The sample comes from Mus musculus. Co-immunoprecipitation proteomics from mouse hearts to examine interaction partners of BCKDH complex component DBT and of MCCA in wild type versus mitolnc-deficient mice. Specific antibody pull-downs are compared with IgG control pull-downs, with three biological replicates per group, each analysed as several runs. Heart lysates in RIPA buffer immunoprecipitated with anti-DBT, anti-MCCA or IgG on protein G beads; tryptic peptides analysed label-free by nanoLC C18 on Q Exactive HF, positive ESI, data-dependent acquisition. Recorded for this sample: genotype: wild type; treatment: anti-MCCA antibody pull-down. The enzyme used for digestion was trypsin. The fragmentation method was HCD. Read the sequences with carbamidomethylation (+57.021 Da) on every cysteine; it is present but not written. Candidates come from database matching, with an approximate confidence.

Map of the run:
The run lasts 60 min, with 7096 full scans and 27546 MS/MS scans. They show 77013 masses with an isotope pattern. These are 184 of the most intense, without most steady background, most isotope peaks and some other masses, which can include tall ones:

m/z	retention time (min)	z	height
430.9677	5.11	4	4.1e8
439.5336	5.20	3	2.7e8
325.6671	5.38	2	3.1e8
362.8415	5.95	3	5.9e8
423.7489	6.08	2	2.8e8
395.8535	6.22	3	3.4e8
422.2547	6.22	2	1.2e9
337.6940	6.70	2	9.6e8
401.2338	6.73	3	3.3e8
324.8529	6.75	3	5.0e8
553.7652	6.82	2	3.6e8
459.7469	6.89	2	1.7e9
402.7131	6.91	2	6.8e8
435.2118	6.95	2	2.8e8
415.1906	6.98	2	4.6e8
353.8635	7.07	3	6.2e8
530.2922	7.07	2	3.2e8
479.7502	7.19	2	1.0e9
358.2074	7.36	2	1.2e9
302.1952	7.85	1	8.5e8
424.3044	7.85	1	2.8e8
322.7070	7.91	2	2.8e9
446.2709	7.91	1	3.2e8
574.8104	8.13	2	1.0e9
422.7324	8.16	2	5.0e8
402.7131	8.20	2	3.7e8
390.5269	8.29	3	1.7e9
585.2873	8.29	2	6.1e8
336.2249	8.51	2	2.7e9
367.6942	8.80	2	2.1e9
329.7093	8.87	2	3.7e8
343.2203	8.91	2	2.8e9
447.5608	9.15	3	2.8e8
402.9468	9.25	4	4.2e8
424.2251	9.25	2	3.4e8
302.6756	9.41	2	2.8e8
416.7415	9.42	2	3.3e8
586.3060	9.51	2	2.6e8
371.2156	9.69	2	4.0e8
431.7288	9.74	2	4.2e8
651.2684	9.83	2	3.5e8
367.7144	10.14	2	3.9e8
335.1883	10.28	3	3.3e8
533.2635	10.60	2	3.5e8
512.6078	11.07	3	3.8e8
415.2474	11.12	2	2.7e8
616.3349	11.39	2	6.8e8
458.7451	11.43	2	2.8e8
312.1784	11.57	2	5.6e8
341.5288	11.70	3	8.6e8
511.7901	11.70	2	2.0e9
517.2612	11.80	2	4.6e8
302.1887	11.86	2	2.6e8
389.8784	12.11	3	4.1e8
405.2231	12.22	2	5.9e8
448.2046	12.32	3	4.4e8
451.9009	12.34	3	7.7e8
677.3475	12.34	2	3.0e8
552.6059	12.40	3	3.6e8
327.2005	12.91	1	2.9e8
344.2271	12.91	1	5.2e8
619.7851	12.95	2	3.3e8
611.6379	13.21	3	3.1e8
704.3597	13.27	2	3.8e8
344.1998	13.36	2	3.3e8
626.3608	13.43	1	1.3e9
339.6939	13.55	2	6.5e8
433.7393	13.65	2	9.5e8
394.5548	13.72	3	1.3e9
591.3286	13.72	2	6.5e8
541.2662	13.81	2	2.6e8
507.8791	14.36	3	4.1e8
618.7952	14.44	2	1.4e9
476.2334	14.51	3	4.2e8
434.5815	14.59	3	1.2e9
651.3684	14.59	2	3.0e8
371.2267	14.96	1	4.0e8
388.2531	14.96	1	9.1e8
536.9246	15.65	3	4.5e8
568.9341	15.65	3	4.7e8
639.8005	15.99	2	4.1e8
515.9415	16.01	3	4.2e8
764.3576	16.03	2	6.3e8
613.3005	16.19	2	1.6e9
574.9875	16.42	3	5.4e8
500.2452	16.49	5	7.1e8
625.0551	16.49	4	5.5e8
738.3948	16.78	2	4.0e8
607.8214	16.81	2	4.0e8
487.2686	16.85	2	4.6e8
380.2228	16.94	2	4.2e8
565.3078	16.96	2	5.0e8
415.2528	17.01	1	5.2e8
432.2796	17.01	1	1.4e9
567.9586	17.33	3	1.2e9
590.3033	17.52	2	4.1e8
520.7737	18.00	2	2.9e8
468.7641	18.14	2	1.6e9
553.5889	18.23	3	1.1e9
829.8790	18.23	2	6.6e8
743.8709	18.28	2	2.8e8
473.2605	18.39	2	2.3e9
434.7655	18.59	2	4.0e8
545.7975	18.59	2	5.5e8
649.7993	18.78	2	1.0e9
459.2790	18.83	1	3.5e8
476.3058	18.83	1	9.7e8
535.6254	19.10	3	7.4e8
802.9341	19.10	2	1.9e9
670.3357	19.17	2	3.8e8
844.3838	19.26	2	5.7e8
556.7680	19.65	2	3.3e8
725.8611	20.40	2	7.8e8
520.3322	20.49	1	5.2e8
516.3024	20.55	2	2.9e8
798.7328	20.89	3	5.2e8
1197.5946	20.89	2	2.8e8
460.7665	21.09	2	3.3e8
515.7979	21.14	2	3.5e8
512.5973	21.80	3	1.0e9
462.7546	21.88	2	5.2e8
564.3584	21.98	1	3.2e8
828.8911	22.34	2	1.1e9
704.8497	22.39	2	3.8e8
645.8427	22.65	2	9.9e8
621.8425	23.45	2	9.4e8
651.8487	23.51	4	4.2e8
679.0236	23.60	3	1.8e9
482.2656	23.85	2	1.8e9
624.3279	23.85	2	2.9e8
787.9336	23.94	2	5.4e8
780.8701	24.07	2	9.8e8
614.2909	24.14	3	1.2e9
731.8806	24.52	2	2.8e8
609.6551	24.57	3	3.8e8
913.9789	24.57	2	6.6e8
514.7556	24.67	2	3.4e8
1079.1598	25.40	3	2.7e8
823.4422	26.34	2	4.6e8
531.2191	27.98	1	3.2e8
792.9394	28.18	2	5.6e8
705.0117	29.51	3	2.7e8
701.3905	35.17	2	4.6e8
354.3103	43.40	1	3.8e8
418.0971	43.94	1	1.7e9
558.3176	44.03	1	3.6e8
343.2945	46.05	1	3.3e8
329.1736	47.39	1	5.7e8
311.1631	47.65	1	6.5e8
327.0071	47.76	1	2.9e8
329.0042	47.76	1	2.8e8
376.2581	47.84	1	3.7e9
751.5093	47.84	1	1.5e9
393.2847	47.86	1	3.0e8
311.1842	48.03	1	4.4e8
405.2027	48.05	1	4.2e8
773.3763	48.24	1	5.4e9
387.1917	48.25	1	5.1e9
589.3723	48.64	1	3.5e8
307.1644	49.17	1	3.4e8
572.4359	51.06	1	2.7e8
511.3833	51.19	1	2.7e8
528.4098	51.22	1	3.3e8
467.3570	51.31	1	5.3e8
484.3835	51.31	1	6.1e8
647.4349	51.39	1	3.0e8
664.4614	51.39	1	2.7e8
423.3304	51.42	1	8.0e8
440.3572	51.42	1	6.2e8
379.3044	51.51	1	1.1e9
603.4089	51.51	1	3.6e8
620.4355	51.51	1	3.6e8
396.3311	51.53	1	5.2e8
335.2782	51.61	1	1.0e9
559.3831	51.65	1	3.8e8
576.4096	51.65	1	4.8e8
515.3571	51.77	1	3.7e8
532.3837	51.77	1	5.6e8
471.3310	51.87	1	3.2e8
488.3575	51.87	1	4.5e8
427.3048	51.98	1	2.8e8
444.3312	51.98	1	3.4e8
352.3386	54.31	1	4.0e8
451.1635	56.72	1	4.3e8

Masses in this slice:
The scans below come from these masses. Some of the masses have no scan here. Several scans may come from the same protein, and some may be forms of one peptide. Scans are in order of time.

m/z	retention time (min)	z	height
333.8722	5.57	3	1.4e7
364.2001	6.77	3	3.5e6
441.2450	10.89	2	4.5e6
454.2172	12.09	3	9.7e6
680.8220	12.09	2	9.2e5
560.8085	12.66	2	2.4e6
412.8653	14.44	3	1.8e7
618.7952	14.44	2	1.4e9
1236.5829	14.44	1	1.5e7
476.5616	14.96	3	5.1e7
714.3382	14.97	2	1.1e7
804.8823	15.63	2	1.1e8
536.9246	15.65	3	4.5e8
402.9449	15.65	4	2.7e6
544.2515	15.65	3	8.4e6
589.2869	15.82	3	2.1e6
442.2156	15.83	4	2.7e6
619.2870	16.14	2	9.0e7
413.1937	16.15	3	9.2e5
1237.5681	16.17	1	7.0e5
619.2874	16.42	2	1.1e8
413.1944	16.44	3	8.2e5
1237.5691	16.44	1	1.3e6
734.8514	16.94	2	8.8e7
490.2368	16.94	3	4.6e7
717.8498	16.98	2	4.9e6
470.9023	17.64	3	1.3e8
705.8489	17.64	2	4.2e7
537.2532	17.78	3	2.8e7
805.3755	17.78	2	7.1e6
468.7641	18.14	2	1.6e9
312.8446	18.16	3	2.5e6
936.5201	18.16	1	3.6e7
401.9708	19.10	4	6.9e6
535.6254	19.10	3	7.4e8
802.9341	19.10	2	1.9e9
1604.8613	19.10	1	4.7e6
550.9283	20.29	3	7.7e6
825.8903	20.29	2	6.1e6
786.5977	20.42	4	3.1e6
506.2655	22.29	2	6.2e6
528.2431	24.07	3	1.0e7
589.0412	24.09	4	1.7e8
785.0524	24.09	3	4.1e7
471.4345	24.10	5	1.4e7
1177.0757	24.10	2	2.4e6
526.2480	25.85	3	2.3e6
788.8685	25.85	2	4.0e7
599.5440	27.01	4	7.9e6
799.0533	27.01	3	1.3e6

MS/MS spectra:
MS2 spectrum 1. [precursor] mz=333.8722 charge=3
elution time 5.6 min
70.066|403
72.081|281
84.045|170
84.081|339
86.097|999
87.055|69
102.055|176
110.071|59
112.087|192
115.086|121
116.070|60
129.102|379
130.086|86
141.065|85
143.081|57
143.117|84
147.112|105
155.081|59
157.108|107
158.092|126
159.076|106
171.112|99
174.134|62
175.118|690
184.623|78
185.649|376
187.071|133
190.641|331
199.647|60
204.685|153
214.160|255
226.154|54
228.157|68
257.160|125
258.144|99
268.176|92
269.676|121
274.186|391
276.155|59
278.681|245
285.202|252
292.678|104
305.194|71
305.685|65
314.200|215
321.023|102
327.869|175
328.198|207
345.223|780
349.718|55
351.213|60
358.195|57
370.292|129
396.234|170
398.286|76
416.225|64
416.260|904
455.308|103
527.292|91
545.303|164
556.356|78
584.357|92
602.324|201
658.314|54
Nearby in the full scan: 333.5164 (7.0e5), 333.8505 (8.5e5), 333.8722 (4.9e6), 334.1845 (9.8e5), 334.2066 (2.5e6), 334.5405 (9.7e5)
Possible peptides:
1) RKLGEAAVR	near certain, 99%
Marked peaks:
imm. V 72.081
imm. E-18 84.045
imm. K-17 84.081
imm. L/I 86.097
imm. E 102.055
imm. R-17 112.087
int(AA-28) 115.086
int(AA) 143.081
int(LG-28) 143.117
y1-18 157.108
y1-17 158.092
int(GE-28) 159.076
int(LG) 171.112
y1 175.118
int(GE) 187.071
b3-18^2+ 190.641
b3^2+ 199.647
b4^2+ 228.157
y2-17 257.160
b2-17 268.176
y2 274.186
b2 285.202
b5^2+ 292.678
precursor-18^3+ 327.869
b6^2+ 328.198
y3 345.223
a3 370.292
b3 398.286
y4 416.260
b4 455.308
y5-18 527.292
y5 545.303
y6 602.324

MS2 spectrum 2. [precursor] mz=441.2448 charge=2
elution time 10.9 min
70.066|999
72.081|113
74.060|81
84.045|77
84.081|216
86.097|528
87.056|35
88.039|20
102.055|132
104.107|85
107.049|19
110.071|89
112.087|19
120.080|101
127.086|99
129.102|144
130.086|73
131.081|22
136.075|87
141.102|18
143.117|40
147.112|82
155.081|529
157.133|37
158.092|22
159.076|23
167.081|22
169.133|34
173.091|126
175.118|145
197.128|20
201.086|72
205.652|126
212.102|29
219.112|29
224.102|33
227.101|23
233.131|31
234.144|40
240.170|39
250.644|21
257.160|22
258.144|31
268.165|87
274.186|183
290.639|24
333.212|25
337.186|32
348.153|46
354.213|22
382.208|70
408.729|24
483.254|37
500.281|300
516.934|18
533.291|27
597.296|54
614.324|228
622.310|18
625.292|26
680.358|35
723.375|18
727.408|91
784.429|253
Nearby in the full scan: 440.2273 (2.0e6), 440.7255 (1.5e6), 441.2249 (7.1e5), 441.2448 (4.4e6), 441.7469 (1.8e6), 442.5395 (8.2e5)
Possible peptides:
1) PGINPEVR	near certain, 99%
Marked peaks:
imm. P 70.066
imm. V 72.081
imm. E-18 84.045
imm. L/I 86.097
imm. N 87.056
imm. E 102.055
imm. R-17 112.087
a2 127.086
b2 155.081
y1-17 158.092
y1 175.118
int(NP) 212.102
int(PE) 227.101
a3 240.170
y4^2+ 250.644
y2-17 257.160
b3 268.165
y2 274.186
a4 354.213
b4 382.208
y4-17 483.254
y4 500.281
y5-17 597.296
y5 614.324
y6 727.408
y7 784.429

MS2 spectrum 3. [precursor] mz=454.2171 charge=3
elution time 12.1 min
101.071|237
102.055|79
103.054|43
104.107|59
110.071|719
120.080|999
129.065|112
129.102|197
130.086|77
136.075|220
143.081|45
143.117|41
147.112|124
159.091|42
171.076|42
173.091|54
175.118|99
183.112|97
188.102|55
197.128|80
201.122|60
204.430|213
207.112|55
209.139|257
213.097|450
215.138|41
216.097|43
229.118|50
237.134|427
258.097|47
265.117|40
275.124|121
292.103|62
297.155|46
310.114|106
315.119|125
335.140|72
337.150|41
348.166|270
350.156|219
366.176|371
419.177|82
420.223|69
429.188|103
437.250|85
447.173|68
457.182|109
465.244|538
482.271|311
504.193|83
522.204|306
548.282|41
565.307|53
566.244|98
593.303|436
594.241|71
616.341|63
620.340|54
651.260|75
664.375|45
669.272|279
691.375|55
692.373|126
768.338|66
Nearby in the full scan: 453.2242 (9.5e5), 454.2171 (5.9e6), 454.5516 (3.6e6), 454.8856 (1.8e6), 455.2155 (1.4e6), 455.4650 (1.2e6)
Possible peptides:
1) HVEVQVFGDHHG	near certain, 99%
Marked peaks:
imm. Q 101.071
imm. E 102.055
imm. H 110.071
imm. F 120.080
int(VE-28) 201.122
a2 209.139
y2 213.097
int(VE) 229.118
b2 237.134
int(HH) 275.124
b5^2+ 297.155
int(GDH) 310.114
y6^2+ 335.140
b3-18 348.166
y3 350.156
b3 366.176
b7^2+ 420.223
a4 437.250
y4-18 447.173
int(FGDH) 457.182
b4 465.244
y5-18 504.193
y5 522.204
a5 565.307
b5 593.303
y6-18 651.260
a6 664.375
y6 669.272
b6 692.373
y7 768.338

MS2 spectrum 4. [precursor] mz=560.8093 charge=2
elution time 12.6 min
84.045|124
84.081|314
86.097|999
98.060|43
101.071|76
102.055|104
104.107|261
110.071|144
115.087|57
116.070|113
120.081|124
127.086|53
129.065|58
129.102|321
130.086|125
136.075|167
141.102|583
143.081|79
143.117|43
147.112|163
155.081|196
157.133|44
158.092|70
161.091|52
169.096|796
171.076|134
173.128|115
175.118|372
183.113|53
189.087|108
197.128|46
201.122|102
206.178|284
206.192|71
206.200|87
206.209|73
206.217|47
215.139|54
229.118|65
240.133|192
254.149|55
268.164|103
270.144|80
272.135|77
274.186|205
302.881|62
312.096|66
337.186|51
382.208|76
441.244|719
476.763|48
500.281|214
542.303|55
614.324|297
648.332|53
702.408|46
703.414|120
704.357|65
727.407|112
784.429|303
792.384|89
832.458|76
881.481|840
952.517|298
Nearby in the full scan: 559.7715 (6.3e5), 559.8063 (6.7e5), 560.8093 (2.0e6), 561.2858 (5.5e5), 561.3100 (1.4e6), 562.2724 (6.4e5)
Against scan 2, this peptide measures about 239.13 Da heavier. The peaks in common include that scan's y1, y2, y4, y5, y6 and y7.
Possible peptides:
1) APAPGINPEVR	near certain, 99%
Marked peaks:
imm. E-18 84.045
imm. L/I 86.097
imm. E 102.055
int(PG-28) 127.086
a2 141.102
int(PG) 155.081
y1-17 158.092
b2 169.096
y1 175.118
int(EV-28) 201.122
int(EV) 229.118
b3 240.133
int(PGI) 268.164
y2 274.186
b4 337.186
int(PGIN) 382.208
y8^2+ 441.244
y9^2+ 476.763
y4 500.281
y5 614.324
y6 727.407
y7 784.429
y8 881.481
y9 952.517

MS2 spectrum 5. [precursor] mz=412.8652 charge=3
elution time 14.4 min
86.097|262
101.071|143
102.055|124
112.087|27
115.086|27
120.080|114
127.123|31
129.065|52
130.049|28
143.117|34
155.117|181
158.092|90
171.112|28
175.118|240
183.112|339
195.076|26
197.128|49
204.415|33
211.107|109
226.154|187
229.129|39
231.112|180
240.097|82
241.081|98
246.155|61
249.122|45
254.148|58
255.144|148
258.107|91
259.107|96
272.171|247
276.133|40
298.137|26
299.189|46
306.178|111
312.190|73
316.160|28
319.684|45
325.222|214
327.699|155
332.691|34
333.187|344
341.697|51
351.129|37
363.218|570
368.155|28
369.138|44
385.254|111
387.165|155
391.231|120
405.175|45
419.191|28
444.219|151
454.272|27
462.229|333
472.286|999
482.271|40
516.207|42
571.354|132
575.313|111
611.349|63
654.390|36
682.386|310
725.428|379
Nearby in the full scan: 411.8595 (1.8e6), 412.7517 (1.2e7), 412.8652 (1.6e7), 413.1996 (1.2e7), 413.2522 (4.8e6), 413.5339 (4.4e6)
Possible peptides:
1) EFQEQLESAR	near certain, 98%
Marked peaks:
imm. L/I 86.097
imm. Q 101.071
a1 102.055
imm. R-17 112.087
imm. F 120.080
y1-17 158.092
y1 175.118
y2-17 229.129
y2 246.155
a2 249.122
b2-18 259.107
y3-17 316.160
y3 333.187
b3-18 387.165
b3 405.175
y4-18 444.219
y4 462.229
b4-18 516.207
y5 575.313

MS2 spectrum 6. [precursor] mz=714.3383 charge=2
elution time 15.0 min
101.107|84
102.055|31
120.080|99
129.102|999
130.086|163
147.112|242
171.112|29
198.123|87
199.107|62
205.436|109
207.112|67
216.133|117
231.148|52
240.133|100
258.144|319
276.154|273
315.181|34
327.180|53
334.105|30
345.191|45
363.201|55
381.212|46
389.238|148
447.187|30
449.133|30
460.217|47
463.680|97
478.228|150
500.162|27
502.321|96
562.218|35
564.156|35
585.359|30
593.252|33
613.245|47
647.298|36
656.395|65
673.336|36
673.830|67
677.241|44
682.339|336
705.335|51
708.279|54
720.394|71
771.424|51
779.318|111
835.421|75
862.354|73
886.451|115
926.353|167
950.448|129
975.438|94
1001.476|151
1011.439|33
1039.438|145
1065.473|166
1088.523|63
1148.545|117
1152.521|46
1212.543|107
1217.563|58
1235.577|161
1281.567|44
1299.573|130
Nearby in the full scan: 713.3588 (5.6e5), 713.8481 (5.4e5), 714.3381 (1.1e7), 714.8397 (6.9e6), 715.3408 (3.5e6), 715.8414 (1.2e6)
Possible peptides:
1) KSFN(deam)DDAM(ox)LIEK	near certain, 99%
Marked peaks:
a1 101.107
imm. E 102.055
imm. F 120.080
y1-18 129.102
y1-17 130.086
y1 147.112
b2-18 198.123
b2-17 199.107
b2 216.133
y2-18 258.144
y2 276.154
int(DAM(ox)) 334.105
b3-18 345.191
b3 363.201
y3 389.238
int(DAM(ox)L) 447.187
int(DDAM(ox)) 449.133
b4-18 460.217
b8^2+ 463.680
b4 478.228
y4 502.321
y5-64 585.359
b5 593.252
y6-64 656.395
precursor-64^2+ 682.339
precursor-18^2+ 705.335
b6 708.279
y6 720.394
y7-64 771.424
b7 779.318
y7 835.421
b8-64 862.354
y8-64 886.451
b8 926.353
y8 950.448
b9-64 975.438
y9-64 1001.476
a9 1011.439
b9 1039.438
y9 1065.473
b10-64 1088.523
y10-64 1148.545
b10 1152.521
y10 1212.543
b11-64 1217.563
y11-64 1235.577
b11 1281.567
y11 1299.573

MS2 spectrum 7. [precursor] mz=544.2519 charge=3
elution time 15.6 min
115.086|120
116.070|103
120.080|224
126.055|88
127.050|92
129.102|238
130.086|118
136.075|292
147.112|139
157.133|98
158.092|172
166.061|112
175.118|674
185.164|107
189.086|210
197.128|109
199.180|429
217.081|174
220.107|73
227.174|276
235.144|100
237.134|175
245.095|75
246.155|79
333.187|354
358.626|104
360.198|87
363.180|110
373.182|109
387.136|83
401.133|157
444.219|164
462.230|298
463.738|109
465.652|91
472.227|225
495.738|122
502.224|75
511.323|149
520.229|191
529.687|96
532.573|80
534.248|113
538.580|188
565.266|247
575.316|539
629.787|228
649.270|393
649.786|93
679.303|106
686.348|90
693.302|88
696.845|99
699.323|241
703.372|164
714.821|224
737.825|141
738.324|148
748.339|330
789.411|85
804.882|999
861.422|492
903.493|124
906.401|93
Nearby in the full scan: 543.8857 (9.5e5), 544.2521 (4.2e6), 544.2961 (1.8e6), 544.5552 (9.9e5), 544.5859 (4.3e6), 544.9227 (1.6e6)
Compared with scan 5, this peptide measures about 394.16 Da heavier. The peaks in common include scan 5's y1, y2, y3, y4 and y5.
Possible peptides:
1) SEREFQEQLESAR, carrying a sodium ion in place of a proton (+21.982 Da) at an undetermined site	very likely, 90%
Marked peaks:
imm. F 120.080
y1-17 158.092
y1 175.118
a2 189.086
b2 217.081
y2 246.155
y3 333.187
b3 373.182
y4-18 444.219
y4 462.230
y11^3+ 472.227
b4 502.224
precursor-17^3+ 538.580
y9^2+ 565.266
y5 575.316
y10^2+ 629.787
b10^2+ 649.786
y6-17 686.348
b11^2+ 693.302
y11-17^2+ 699.323
y6 703.372

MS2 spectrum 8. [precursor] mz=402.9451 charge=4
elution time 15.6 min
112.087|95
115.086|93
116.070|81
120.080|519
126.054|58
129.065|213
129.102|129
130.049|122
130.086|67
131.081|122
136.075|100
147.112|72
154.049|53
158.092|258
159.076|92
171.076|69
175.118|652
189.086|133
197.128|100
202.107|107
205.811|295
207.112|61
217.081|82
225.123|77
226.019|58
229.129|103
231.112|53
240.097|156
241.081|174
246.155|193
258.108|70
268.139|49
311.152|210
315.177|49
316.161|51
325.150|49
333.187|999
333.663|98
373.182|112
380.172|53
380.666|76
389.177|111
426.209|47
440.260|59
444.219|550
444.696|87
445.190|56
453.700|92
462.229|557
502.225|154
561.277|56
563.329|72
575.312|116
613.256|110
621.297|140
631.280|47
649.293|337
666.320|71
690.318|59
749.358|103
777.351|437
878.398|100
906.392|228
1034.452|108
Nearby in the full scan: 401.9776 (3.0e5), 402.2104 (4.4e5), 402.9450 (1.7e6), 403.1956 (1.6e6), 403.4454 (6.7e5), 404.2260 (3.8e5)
Relative to scan 7, the neutral mass is about 21.98 Da lighter. Shared peaks include scan 7's b2, b3, b4, y1, y2, y3, y4 and y5.
Possible peptides:
1) SEREFQEQLESAR	near certain, 99%
Marked peaks:
imm. R-17 112.087
imm. F 120.080
int(SA-28) 131.081
y1-17 158.092
int(SA) 159.076
y1 175.118
a2 189.086
b2 217.081
y2-17 229.129
int(QE-18) 240.097
y2 246.155
int(QE) 258.108
y3-18 315.177
y3-17 316.161
b5^2+ 325.150
y3 333.187
b3 373.182
b6-18^2+ 380.172
b6-17^2+ 380.666
b6^2+ 389.177
y4-18 444.219
b7-18^2+ 444.696
b7-17^2+ 445.190
b7^2+ 453.700
y4 462.229
b4 502.225
int(REFQ) 561.277
y5 575.312
a5 621.297
b5-18 631.280
b5 649.293
a6 749.358
b6 777.351
a7 878.398
b7 906.392
b8 1034.452

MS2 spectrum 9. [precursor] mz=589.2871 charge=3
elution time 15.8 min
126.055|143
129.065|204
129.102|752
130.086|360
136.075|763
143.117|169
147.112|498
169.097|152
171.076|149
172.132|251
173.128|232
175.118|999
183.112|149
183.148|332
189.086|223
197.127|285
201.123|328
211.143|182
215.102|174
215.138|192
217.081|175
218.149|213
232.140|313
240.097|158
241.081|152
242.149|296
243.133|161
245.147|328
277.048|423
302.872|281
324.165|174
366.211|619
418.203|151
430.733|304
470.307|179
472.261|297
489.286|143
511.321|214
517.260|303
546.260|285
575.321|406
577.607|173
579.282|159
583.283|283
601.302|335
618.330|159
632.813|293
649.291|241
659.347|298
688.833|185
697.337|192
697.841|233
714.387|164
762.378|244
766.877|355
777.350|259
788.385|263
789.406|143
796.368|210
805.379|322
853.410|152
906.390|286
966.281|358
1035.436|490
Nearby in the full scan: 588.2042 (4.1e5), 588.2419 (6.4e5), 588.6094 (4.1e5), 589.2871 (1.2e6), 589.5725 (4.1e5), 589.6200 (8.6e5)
Compared with scan 8, this peptide measures about 157.09 Da heavier. Shared peaks include scan 8's b2, b5, b6, b7 and y1.
Possible peptides:
1) SEREFQEQ(deam)LESARR	near certain, 99%
Marked peaks:
y1 175.118
a2 189.086
b2 217.081
y4^2+ 245.147
y6^2+ 366.211
y7^2+ 430.733
y4-17 472.261
y4 489.286
y12^3+ 517.260
precursor-18^3+ 583.283
y5-17 601.302
y5 618.330
y10^2+ 632.813
b5 649.291
y11^2+ 697.337
y11^2+ 13C 697.841
y6-17 714.387
y12-17^2+ 766.877
b6 777.350
b13^2+ 796.368
b7 906.390
b8 1035.436

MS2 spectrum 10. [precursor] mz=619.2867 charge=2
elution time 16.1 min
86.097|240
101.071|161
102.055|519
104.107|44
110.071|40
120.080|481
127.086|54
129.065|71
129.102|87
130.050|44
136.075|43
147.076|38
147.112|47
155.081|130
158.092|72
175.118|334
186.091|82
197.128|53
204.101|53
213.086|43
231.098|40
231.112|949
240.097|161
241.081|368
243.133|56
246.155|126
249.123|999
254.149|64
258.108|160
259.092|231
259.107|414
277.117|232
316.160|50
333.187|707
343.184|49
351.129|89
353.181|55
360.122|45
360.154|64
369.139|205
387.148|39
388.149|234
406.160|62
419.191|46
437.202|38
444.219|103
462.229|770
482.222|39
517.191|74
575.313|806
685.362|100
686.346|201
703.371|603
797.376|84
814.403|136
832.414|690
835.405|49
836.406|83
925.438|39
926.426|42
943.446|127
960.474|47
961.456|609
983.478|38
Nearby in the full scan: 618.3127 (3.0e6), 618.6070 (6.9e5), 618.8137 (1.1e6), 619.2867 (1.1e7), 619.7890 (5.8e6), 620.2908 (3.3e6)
Compared with scan 5, the neutral mass is about 0.99 Da heavier. Recurring here: that scan's y1, y2, y3, y4 and y5. Moved by the same mass: scan 5's b3 to 406.160.
Possible peptides:
1) EFQ(deam)EQLESAR	near certain, 99%
Marked peaks:
imm. L/I 86.097
imm. Q 101.071
a1 102.055
imm. F 120.080
y1-17 158.092
y1 175.118
int(Q(deam)E-28) 231.098
int(EQ-18) 240.097
int(Q(deam)E-18) 241.081
int(LE) 243.133
y2 246.155
a2 249.123
int(EQ) 258.108
int(Q(deam)E) 259.092
b2-18 259.107
b2 277.117
y3-17 316.160
y3 333.187
y6-18^2+ 343.184
int(Q(deam)EQ-18) 369.139
int(Q(deam)EQ) 387.148
b3-18 388.149
b3 406.160
y4-18 444.219
y4 462.229
b4-18 517.191
y5 575.313
y6-18 685.362
y6-17 686.346
y6 703.371
y7-18 814.403
y7 832.414
y8-18 943.446
y8 961.456

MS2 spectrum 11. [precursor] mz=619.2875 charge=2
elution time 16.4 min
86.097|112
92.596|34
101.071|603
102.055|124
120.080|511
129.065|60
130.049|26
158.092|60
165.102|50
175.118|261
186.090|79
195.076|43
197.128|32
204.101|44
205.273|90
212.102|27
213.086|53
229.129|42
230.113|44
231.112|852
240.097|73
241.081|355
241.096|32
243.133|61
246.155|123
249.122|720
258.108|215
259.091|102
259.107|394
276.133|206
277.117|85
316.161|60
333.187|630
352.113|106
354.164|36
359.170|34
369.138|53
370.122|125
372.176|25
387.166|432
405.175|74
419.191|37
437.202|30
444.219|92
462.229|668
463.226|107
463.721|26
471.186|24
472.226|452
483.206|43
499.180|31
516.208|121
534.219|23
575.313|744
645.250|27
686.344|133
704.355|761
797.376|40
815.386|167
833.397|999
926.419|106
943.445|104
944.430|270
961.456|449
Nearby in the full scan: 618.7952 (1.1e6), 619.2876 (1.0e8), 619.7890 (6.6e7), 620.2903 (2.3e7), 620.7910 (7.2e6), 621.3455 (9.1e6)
Same precursor as scan 10 and at about the same time. A modification may sit on another residue here, which would move the fragments between the two sites. The peaks in common include scan 10's b2, y1, y2, y3, y4, y5 and y8.
Possible peptides:
1) EFQEQ(deam)LESAR	near certain, 99%
Marked peaks:
imm. L/I 86.097
imm. Q 101.071
a1 102.055
imm. F 120.080
y1-17 158.092
y1 175.118
y2-17 229.129
int(QE-28) 230.113
int(QE-18) 240.097
int(EQ(deam)-18) 241.081
int(Q(deam)L) 243.133
y2 246.155
a2 249.122
int(QE) 258.108
int(EQ(deam)) 259.091
b2-18 259.107
int(FQ) 276.133
b2 277.117
y3-17 316.161
y3 333.187
int(EQ(deam)L-18) 354.164
int(EQ(deam)L) 372.176
b3-18 387.166
b3 405.175
y4-18 444.219
y4 462.229
y8-18^2+ 472.226
b4-18 516.208
b4 534.219
y5 575.313
b5-18 645.250
y6-18 686.344
y6 704.355
y7-18 815.386
y7 833.397
y8-18 943.445
y8-17 944.430
y8 961.456

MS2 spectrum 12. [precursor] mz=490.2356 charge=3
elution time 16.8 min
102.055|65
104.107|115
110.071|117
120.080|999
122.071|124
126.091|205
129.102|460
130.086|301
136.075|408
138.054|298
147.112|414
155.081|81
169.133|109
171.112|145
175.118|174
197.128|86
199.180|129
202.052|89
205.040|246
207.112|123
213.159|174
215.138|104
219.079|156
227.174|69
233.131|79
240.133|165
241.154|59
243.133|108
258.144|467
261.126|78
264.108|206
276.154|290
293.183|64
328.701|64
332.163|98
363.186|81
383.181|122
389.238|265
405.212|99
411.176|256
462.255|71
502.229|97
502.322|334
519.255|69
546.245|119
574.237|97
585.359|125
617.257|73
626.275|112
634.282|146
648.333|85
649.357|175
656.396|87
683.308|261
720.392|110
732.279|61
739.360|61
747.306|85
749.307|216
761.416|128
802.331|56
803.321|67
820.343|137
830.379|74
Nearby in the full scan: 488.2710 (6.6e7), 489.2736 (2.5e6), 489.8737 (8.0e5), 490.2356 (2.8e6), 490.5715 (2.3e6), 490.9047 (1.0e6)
Compared with scan 6, the neutral mass is about 41.02 Da heavier. Recurring here: that scan's y1, y2, y3, y4 and y6. Shifted by that mass: scan 6's b4 to 519.255, b5 to 634.282, b6 to 749.307, b7 to 820.343.
Possible peptides:
1) (ac)-KSFNDDAM(ox)LIEK	very likely, 90%
Marked peaks:
imm. E 102.055
imm. F 120.080
y1-18 129.102
y1-17 130.086
y1 147.112
b1 171.112
int(LI-28) 199.180
int(IE-28) 215.138
int(AM(ox)) 219.079
int(LI) 227.174
int(M(ox)L-28) 233.131
b2-18 240.133
int(IE) 243.133
b2 258.144
int(M(ox)L) 261.126
y2 276.154
int(AM(ox)L) 332.163
y3 389.238
b3 405.212
b4-17 502.229
y4 502.322
b4 519.255
y5-64 585.359
b5-17 617.257
b5 634.282
y5 649.357
y6-64 656.396
y6 720.392
b6-17 732.279
b6 749.307
b7-18 802.331
b7-17 803.321
b7 820.343

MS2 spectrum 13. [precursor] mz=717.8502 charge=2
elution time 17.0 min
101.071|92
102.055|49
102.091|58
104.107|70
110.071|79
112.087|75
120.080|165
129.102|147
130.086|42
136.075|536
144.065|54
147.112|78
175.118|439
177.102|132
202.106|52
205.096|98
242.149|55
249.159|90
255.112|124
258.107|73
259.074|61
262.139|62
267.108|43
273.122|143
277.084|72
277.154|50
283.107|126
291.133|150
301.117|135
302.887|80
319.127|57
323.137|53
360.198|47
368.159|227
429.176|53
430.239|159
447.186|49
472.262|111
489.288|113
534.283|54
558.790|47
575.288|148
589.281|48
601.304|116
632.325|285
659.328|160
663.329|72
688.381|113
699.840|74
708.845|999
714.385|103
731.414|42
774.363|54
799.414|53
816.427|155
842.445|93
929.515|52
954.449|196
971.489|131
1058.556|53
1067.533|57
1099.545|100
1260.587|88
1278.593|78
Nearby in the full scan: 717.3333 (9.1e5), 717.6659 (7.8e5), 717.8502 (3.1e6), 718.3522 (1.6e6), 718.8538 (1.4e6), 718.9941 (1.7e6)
Possible peptides:
1) (ac)-EFQEQLESARR	likely, 80%
Marked peaks:
imm. Q 101.071
imm. E 102.055
imm. R-17 112.087
imm. F 120.080
a1 144.065
y1 175.118
int(QL) 242.149
int(QE) 258.107
a2 291.133
b2-18 301.117
b2 319.127
b3-18 429.176
y7^2+ 430.239
b3 447.186
y4-17 472.262
y4 489.288
y9^2+ 558.790
y5-17 601.304
y10^2+ 632.325
precursor-18^2+ 708.845
y6-17 714.385
y6 731.414
y7-17 842.445
y8-17 971.489
y9-17 1099.545
b10 1260.587

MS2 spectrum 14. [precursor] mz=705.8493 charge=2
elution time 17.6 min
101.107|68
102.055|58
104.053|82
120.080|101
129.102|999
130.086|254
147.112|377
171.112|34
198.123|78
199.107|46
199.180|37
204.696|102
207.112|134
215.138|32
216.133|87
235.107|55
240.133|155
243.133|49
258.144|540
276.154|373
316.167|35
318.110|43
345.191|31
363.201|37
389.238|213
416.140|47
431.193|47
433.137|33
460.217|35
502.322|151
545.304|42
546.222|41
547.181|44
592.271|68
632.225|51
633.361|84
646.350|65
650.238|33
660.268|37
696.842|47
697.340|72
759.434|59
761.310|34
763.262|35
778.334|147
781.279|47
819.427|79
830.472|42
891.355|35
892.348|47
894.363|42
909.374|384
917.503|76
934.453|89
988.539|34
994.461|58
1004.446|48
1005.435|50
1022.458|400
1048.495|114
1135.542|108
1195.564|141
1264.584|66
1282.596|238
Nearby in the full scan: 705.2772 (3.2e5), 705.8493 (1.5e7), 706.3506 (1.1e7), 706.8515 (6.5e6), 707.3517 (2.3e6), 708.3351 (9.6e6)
Against scan 6, this peptide measures about 16.98 Da lighter. The peaks in common include that scan's b2, b3, y1, y2, y3 and y4. Moved by the same mass: scan 6's b8 to 909.374, b9 to 1022.458, b10 to 1135.542, b11 to 1264.584, y9 to 1048.495.
Possible peptides:
1) KSFNDDAMLIEK	near certain, 99%
Marked peaks:
a1 101.107
imm. E 102.055
imm. M 104.053
imm. F 120.080
y1-18 129.102
y1-17 130.086
y1 147.112
b2-18 198.123
b2-17 199.107
int(SF-28) 207.112
int(IE-28) 215.138
b2 216.133
int(SF) 235.107
int(IE) 243.133
y2-18 258.144
y2 276.154
int(AML) 316.167
int(DAM) 318.110
b3-18 345.191
b3 363.201
y3 389.238
int(NDDA) 416.140
int(DAML) 431.193
int(DDAM) 433.137
b4-17 460.217
y4 502.322
b5 592.271
y5 633.361
precursor-18^2+ 696.842
precursor-17^2+ 697.340
b7-17 761.310
b7 778.334
y7 819.427
b8-17 892.348
b8 909.374
y8 934.453
a9 994.461
b9-18 1004.446
b9-17 1005.435
b9 1022.458
y9 1048.495
b10 1135.542
y10 1195.564
b11 1264.584
y11 1282.596

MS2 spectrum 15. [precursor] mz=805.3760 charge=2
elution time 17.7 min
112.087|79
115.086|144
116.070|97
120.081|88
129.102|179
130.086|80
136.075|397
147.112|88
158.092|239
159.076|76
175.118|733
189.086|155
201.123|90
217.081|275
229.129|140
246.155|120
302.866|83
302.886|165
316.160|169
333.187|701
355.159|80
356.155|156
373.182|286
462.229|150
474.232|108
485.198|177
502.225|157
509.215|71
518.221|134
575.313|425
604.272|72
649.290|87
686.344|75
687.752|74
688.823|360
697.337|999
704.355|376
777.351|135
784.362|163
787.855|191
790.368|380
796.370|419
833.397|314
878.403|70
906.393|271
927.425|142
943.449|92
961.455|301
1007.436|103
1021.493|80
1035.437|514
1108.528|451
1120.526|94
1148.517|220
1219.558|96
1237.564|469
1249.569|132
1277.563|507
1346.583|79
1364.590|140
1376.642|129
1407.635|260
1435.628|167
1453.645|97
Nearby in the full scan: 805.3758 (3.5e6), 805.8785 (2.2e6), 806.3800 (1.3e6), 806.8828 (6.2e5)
Relative to scan 8, this peptide measures about 0.99 Da heavier. Recurring here: scan 8's b5, b6, b7, y1, y2, y3, y4 and y5. Moved by the same mass: that scan's b8 to 1035.437.
Possible peptides:
1) SEREFQEQ(deam)LESAR	near certain, 99%
Marked peaks:
imm. R-17 112.087
imm. F 120.081
y1-17 158.092
int(SA) 159.076
y1 175.118
a2 189.086
b2 217.081
y2-17 229.129
y2 246.155
y3-17 316.160
y3 333.187
b3-17 356.155
b3 373.182
y4 462.229
a4 474.232
b4-17 485.198
b4 502.225
b8-18^2+ 509.215
b8^2+ 518.221
y5 575.313
b5 649.290
y6-18 686.344
y11-17^2+ 688.823
y11^2+ 697.337
y6 704.355
b6 777.351
precursor-18^2+ 796.370
y7 833.397
a7 878.403
b7 906.393
y8-18 943.449
y8 961.455
a8 1007.436
b8 1035.437
y9 1108.528
a9 1120.526
b9 1148.517
y10-18 1219.558
y10 1237.564
a10 1249.569
b10 1277.563
b11-18 1346.583
b11 1364.590
y11-17 1376.642
a12 1407.635
b12 1435.628

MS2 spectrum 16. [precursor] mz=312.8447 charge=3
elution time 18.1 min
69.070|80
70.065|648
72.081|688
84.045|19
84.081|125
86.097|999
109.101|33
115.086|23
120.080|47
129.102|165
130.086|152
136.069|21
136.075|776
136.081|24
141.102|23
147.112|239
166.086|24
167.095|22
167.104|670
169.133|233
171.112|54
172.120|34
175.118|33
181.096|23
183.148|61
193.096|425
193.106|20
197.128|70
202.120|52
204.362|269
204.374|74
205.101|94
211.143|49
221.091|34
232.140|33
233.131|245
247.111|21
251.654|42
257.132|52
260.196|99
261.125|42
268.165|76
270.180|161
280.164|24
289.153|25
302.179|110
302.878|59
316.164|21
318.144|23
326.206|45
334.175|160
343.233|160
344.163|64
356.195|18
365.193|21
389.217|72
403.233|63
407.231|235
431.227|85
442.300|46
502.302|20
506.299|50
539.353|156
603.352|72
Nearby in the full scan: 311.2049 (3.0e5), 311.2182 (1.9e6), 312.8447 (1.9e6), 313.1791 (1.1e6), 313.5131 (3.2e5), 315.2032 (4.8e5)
Possible peptides:
1) IGYPVM(ox)IK	near certain, 99%
Marked peaks:
imm. P 70.065
imm. V 72.081
imm. K-17 84.081
imm. L/I 86.097
y1-18 129.102
y1-17 130.086
imm. Y 136.075
y1 147.112
int(PV-28) 169.133
b2 171.112
int(GY-28) 193.096
int(PV) 197.128
int(GY) 221.091
int(M(ox)I-28) 233.131
int(VM(ox)) 247.111
y2 260.196
int(M(ox)I) 261.125
y5-64^2+ 270.180
y5^2+ 302.179
b3-18 316.164
int(GYP) 318.144
b3 334.175
y3-64 343.233
int(PVM(ox)) 344.163
y3-18 389.217
a4 403.233
y3 407.231
b4 431.227
y4-64 442.300
y4 506.299
y5-64 539.353
y5 603.352

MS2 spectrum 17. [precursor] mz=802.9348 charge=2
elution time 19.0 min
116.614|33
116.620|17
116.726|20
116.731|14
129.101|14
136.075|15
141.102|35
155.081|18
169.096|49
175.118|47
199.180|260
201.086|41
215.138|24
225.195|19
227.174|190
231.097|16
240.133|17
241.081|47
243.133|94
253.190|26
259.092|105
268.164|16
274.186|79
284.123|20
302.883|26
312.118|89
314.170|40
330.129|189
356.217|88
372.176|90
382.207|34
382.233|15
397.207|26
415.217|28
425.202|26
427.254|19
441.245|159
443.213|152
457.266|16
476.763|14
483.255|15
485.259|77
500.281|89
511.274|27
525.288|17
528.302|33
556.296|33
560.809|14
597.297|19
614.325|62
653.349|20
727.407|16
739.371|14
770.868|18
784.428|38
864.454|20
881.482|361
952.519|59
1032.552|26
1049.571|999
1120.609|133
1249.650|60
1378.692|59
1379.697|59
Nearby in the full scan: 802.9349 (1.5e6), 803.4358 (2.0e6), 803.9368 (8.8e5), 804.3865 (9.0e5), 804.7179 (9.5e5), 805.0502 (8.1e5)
Compared with scan 4, the neutral mass is about 484.25 Da heavier. The peaks in common include that scan's y4, y5, y6, y7, y8, y8^2+, y9 and y9^2+. Shifted by that mass: that scan's b2 to 653.349 (b6 here).
Possible peptides:
1) IIEEAPAPGINPEVR	near certain, 99%
Marked peaks:
int(AP-28) 141.102
int(PG) 155.081
int(AP) 169.096
y1 175.118
a2 199.180
int(EA) 201.086
int(IE-28) 215.138
b2 227.174
int(EE-28) 231.097
int(APA) 240.133
int(EE-18) 241.081
int(IE) 243.133
int(EE) 259.092
int(PGI) 268.164
y2 274.186
int(EEA-18) 312.118
int(EEA) 330.129
b3 356.217
int(IEE) 372.176
int(PGIN) 382.207
y8^2+ 441.245
int(IEEA) 443.213
a4 457.266
y9^2+ 476.763
y4-17 483.255
b4 485.259
y4 500.281
y10^2+ 525.288
a5 528.302
b5 556.296
y11^2+ 560.809
y5-17 597.297
y5 614.325
b6 653.349
y6 727.407
y7 784.428
y8-17 864.454
y8 881.482
y9 952.519
y10-17 1032.552
y10 1049.571
y11 1120.609
y12 1249.650
y13 1378.692
y13 13C 1379.697

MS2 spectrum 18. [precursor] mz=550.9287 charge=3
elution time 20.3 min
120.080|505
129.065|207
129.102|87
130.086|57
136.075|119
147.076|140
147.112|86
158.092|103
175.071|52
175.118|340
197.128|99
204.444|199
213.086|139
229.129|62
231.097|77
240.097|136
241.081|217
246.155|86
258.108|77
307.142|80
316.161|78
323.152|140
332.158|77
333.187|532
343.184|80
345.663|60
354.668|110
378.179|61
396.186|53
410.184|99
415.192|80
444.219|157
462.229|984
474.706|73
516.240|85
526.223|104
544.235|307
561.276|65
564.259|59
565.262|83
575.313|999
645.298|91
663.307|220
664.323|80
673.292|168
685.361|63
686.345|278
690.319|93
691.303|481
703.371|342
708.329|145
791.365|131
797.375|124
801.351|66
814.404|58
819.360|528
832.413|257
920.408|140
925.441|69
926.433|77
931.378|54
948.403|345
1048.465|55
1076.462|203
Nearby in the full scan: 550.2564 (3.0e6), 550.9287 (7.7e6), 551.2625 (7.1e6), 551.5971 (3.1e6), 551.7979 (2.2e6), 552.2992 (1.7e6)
Relative to scan 8, the neutral mass is about 42.01 Da heavier. The peaks in common include that scan's y1, y2, y3, y4 and y5. Shifted by that mass, divided by the ion's charge: that scan's b3 to 415.192, b4 to 544.235, b5 to 691.303, b6 to 819.360, b6^2+ to 410.184.
Possible peptides:
1) (ac)-SEREFQEQLESAR	very likely, 90%
Marked peaks:
imm. F 120.080
y1-17 158.092
y1 175.118
y2-17 229.129
a2 231.097
int(QE-18) 240.097
b2-18 241.081
y2 246.155
int(QE) 258.108
y3-17 316.161
y3 333.187
y6-18^2+ 343.184
b6^2+ 410.184
b3 415.192
y4-18 444.219
y4 462.229
b7^2+ 474.706
a4 516.240
b4-18 526.223
b4 544.235
int(REFQ) 561.276
y5 575.313
a5 663.307
b5-18 673.292
y6-18 685.361
y6-17 686.345
b5 691.303
y6 703.371
a6 791.365
b6-18 801.351
y7-18 814.404
b6 819.360
y7 832.413
a7 920.408
b7-17 931.378
b7 948.403
a8 1048.465
b8 1076.462

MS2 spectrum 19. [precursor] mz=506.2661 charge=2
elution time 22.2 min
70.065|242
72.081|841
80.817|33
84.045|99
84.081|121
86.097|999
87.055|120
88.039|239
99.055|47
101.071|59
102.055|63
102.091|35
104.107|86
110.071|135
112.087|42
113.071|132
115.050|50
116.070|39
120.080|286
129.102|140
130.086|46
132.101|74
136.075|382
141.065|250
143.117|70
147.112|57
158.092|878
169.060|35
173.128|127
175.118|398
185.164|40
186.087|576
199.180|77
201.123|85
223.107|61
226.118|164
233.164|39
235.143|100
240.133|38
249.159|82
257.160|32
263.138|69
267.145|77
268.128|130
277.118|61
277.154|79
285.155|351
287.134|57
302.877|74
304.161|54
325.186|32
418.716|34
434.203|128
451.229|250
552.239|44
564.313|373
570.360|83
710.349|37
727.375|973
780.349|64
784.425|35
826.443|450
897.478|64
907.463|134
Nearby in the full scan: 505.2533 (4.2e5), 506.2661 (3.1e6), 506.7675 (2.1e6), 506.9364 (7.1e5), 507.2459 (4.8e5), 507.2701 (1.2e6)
Possible peptides:
1) NAVYLFER	near certain, 99%
Marked peaks:
imm. V 72.081
imm. E-18 84.045
imm. L/I 86.097
a1 87.055
imm. E 102.055
imm. R-17 112.087
imm. F 120.080
imm. Y 136.075
a2 158.092
b2-17 169.060
y1 175.118
b2 186.087
int(VY-28) 235.143
int(YL-28) 249.159
a3 257.160
int(VY) 263.138
b3-18 267.145
b3-17 268.128
int(FE) 277.118
int(YL) 277.154
b3 285.155
y2-17 287.134
y2 304.161
y3-17 434.203
y3 451.229
y4 564.313
y5-17 710.349
y5 727.375
y6 826.443
y7 897.478

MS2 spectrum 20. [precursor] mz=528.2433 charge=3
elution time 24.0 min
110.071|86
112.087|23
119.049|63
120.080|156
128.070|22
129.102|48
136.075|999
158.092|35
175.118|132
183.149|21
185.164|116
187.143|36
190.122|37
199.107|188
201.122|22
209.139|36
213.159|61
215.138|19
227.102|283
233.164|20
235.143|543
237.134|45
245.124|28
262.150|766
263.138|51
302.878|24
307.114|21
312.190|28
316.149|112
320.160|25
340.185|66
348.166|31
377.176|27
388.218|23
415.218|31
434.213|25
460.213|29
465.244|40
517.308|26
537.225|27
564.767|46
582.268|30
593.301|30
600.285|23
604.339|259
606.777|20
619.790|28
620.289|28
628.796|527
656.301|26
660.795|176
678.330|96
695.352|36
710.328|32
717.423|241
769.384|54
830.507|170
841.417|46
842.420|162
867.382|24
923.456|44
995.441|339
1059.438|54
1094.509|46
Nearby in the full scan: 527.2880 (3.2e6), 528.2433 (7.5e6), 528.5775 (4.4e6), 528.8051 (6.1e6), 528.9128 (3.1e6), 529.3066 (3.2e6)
Possible peptides:
1) YVGAGTVEFIM(ox)DSR plus a sodium ion in place of a proton (+21.982 Da), site not determined	long shot, 35%
Marked peaks:
imm. R-17 112.087
imm. F 120.080
imm. Y 136.075
y1-17 158.092
y1 175.118
int(TV) 201.122
a2 235.143
y2 262.150
b2 263.138
b3 320.160
y3 377.176
y4-64 460.213
y12-64^2+ 628.796
y12^2+ 660.795
y13-64^2+ 678.330
y13^2+ 710.328

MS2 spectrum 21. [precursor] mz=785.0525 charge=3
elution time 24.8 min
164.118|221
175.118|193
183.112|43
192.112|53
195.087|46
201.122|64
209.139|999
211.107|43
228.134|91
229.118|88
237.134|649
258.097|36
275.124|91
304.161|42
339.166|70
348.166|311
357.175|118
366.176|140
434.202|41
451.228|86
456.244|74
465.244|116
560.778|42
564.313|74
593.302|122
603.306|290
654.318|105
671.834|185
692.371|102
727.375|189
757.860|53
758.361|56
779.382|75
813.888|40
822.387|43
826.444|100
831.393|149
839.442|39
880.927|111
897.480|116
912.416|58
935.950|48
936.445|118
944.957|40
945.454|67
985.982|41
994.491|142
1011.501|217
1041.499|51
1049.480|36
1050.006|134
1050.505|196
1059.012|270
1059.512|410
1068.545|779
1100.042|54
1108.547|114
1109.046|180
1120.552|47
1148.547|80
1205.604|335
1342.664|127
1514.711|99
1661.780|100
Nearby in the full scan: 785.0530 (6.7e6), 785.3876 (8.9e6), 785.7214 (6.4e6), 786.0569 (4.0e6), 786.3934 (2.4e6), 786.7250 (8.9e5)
Relative to scan 3, the neutral mass is about 992.51 Da heavier. Recurring here: scan 3's b2, b3, b4, b5 and b6. Moved by the same mass, divided by the ion's charge: scan 3's y2 to 1205.604 (y10 here), y3 to 1342.664 (y11 here), y5 to 1514.711 (y13 here), y6 to 1661.780 (y14 here), y6^2+ to 831.393 (y14^2+ here).
Possible peptides:
1) HVEVQVFGDHHGNAVYLFER	near certain, 99%
Marked peaks:
y1 175.118
int(HG) 195.087
int(VE-28) 201.122
a2 209.139
int(VE-18) 211.107
int(VQ) 228.134
int(VE) 229.118
b2 237.134
int(HH) 275.124
y2 304.161
int(EVQ-18) 339.166
b3-18 348.166
int(EVQ) 357.175
b3 366.176
y3-17 434.202
y3 451.228
int(VEVQ) 456.244
b4 465.244
y4 564.313
b5 593.302
y10^2+ 603.306
y11^2+ 671.834
b6 692.371
y5 727.375
y13^2+ 757.860
y13^2+ 13C 758.361
precursor-17^3+ 779.382
b15^2+ 813.888
y14-18^2+ 822.387
y6 826.444
y14^2+ 831.393
b7 839.442
y15^2+ 880.927
y7 897.480
y16-18^2+ 935.950
y16-17^2+ 936.445
y16^2+ 944.957
y16^2+ 13C 945.454
y17-17^2+ 985.982
y17^2+ 994.491
y18-18^2+ 1050.006
y18-17^2+ 1050.505
y18^2+ 1059.012
y18^2+ 13C 1059.512
y9 1068.545
y19-17^2+ 1100.042
y19^2+ 1108.547
y19^2+ 13C 1109.046
a10 1120.552
b10 1148.547
y10 1205.604
y11 1342.664
y13 1514.711
y14 1661.780

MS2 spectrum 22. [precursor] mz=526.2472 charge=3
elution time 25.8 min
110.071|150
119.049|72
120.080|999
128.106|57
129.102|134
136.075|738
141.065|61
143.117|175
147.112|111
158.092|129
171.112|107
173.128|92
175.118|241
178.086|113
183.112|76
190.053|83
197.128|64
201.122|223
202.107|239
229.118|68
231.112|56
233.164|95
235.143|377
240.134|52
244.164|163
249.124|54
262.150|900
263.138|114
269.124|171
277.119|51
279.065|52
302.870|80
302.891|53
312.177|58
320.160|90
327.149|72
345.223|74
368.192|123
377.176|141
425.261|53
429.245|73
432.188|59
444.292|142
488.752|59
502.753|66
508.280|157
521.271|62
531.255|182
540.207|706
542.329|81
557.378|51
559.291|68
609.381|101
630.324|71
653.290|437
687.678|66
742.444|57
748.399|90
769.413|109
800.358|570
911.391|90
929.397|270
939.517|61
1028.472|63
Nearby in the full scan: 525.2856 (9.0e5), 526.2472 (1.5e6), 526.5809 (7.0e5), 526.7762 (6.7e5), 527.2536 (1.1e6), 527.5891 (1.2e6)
Possible peptides:
1) YVGAGTVEFIM(diox)DSR	very likely, 90%
Marked peaks:
imm. F 120.080
imm. Y 136.075
y1-17 158.092
int(TV-28) 173.128
y1 175.118
int(TV-18) 183.112
int(TV) 201.122
int(VE) 229.118
a2 235.143
int(EF-28) 249.124
y2 262.150
b2 263.138
int(EF) 277.119
int(M(diox)D) 279.065
b3 320.160
y5^2+ 327.149
y3 377.176
b6-18 531.255
y4 540.207
b7-18 630.324
y5 653.290
y6 800.358
y7-18 911.391
y7 929.397
y8 1028.472

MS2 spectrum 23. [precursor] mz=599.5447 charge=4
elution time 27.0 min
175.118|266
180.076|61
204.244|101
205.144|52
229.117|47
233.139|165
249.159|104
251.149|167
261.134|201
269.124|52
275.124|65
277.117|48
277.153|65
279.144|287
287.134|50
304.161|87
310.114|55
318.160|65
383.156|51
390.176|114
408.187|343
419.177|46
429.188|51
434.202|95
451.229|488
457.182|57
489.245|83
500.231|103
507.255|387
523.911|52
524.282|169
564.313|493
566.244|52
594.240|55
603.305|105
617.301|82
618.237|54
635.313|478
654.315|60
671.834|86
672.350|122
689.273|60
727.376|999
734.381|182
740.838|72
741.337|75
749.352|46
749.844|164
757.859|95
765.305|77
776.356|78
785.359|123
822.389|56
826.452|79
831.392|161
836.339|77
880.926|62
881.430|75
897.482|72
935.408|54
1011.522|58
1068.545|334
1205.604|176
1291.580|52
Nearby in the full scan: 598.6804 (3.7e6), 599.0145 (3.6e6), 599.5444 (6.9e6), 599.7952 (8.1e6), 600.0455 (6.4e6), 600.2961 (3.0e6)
Relative to scan 21, this peptide measures about 42.01 Da heavier. The peaks in common include that scan's y7, y9, y10, y10^2+, y11^2+, y13^2+, y14^2+ and y15^2+. Moved by the same mass: that scan's b2 to 279.144, b3 to 408.187, b4 to 507.255, b5 to 635.313, b6 to 734.381.
Possible peptides:
1) (ac)-HVEVQVFGDHHGNAVYLFER	very likely, 85%
Marked peaks:
y1 175.118
b1 180.076
int(VE) 229.117
int(YL-28) 249.159
a2 251.149
b2-18 261.134
int(HH) 275.124
int(FE) 277.117
int(YL) 277.153
b2 279.144
y2-17 287.134
y2 304.161
int(GDH) 310.114
b5^2+ 318.160
b3-18 390.176
b3 408.187
y3-17 434.202
y3 451.229
int(FGDH) 457.182
b4-18 489.245
b13^3+ 500.231
b4 507.255
b14^3+ 523.911
y4 564.313
y10^2+ 603.305
b5-18 617.301
b5 635.313
y11^2+ 671.834
y5 727.376
b6 734.381
b13-18^2+ 740.838
b13-18^2+ 13C 741.337
y13-17^2+ 749.352
b13^2+ 749.844
y13^2+ 757.859
b14-18^2+ 776.356
b14^2+ 785.359
y14-18^2+ 822.389
y14^2+ 831.392
y15^2+ 880.926
y15^2+ 13C 881.430
y7 897.482
y8 1011.522
y9 1068.545
y10 1205.604

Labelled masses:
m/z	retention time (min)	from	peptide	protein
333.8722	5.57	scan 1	RKLGEAAVR	Mccc1
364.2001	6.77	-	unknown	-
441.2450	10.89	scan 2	PGINPEVR	Mccc1
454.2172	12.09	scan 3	HVEVQVFGDHHG	Mccc1
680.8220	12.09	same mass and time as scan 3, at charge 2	HVEVQVFGDHHG	Mccc1
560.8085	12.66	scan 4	APAPGINPEVR	Mccc1
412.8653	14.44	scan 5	EFQEQLESAR	Mccc1
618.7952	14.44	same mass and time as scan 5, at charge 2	EFQEQLESAR	Mccc1
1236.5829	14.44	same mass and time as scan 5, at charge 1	EFQEQLESAR	Mccc1
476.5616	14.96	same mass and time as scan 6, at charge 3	KSFN(deam)DDAM(ox)LIEK	Mccc1
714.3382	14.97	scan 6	KSFN(deam)DDAM(ox)LIEK	Mccc1
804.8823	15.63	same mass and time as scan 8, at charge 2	SEREFQEQLESAR	Mccc1
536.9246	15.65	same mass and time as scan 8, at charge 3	SEREFQEQLESAR	Mccc1
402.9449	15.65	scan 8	SEREFQEQLESAR	Mccc1
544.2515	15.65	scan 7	SEREFQEQLESAR with a sodium ion in place of a proton (+21.982 Da); the site is not settled	Mccc1
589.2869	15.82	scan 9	SEREFQEQ(deam)LESARR	Mccc1
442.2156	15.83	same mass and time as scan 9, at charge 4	SEREFQEQ(deam)LESARR	Mccc1
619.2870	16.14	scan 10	EFQ(deam)EQLESAR	Mccc1
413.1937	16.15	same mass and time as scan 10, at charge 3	EFQ(deam)EQLESAR	Mccc1
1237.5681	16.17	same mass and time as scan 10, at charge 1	EFQ(deam)EQLESAR	Mccc1
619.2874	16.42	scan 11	EFQEQ(deam)LESAR	Mccc1
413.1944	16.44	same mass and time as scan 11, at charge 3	EFQEQ(deam)LESAR	Mccc1
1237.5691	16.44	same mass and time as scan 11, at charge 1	EFQEQ(deam)LESAR	Mccc1
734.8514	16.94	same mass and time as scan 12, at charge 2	(ac)-KSFNDDAM(ox)LIEK	Mccc1
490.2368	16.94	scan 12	(ac)-KSFNDDAM(ox)LIEK	Mccc1
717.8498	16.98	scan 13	(ac)-EFQEQLESARR (uncertain)	Mccc1, if the peptide is right
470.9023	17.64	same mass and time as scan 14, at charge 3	KSFNDDAMLIEK	Mccc1
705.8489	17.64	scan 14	KSFNDDAMLIEK	Mccc1
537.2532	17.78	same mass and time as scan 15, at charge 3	SEREFQEQ(deam)LESAR	Mccc1
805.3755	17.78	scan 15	SEREFQEQ(deam)LESAR	Mccc1
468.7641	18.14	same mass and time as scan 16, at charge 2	IGYPVM(ox)IK	Mccc1 (or a close relative)
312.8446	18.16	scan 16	IGYPVM(ox)IK	Mccc1 (or a close relative)
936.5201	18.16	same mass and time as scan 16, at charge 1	IGYPVM(ox)IK	Mccc1 (or a close relative)
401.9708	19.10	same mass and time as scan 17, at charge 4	IIEEAPAPGINPEVR	Mccc1
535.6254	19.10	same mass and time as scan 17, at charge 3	IIEEAPAPGINPEVR	Mccc1
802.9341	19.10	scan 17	IIEEAPAPGINPEVR	Mccc1
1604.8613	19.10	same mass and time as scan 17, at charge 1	IIEEAPAPGINPEVR	Mccc1
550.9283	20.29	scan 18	(ac)-SEREFQEQLESAR	Mccc1
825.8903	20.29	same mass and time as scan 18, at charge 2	(ac)-SEREFQEQLESAR	Mccc1
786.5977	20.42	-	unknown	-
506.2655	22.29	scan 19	NAVYLFER	Mccc1
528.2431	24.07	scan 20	YVGAGTVEFIM(ox)DSR + a sodium ion in place of a proton (+21.982 Da) (site open) (only a guess)	Mccc1, if the peptide is right
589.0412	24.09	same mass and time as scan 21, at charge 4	HVEVQVFGDHHGNAVYLFER	Mccc1
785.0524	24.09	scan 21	HVEVQVFGDHHGNAVYLFER	Mccc1
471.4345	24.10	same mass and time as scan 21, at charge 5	HVEVQVFGDHHGNAVYLFER	Mccc1
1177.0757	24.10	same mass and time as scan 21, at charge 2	HVEVQVFGDHHGNAVYLFER	Mccc1
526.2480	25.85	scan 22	YVGAGTVEFIM(diox)DSR	Mccc1
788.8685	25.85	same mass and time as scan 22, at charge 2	YVGAGTVEFIM(diox)DSR	Mccc1
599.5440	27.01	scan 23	(ac)-HVEVQVFGDHHGNAVYLFER	Mccc1
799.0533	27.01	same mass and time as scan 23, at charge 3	(ac)-HVEVQVFGDHHGNAVYLFER	Mccc1

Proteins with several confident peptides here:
- Scans 1, 2, 3, 4, 5, 6, 7, 8, 9, 10, 11, 12, 14, 15, 16, 17, 18, 19, 21, 22 and 23: 13 peptides of Methylcrotonoyl-CoA carboxylase subunit alpha, mitochondrial (Mccc1, Q99MR8). These scans cover residues 194-201, 216-229, 233-244, 251-270, 281-304 and 311-324 of its 717 residues. 1 of the peptides could also come from a close relative. Scans 13 and 20 may belong here too.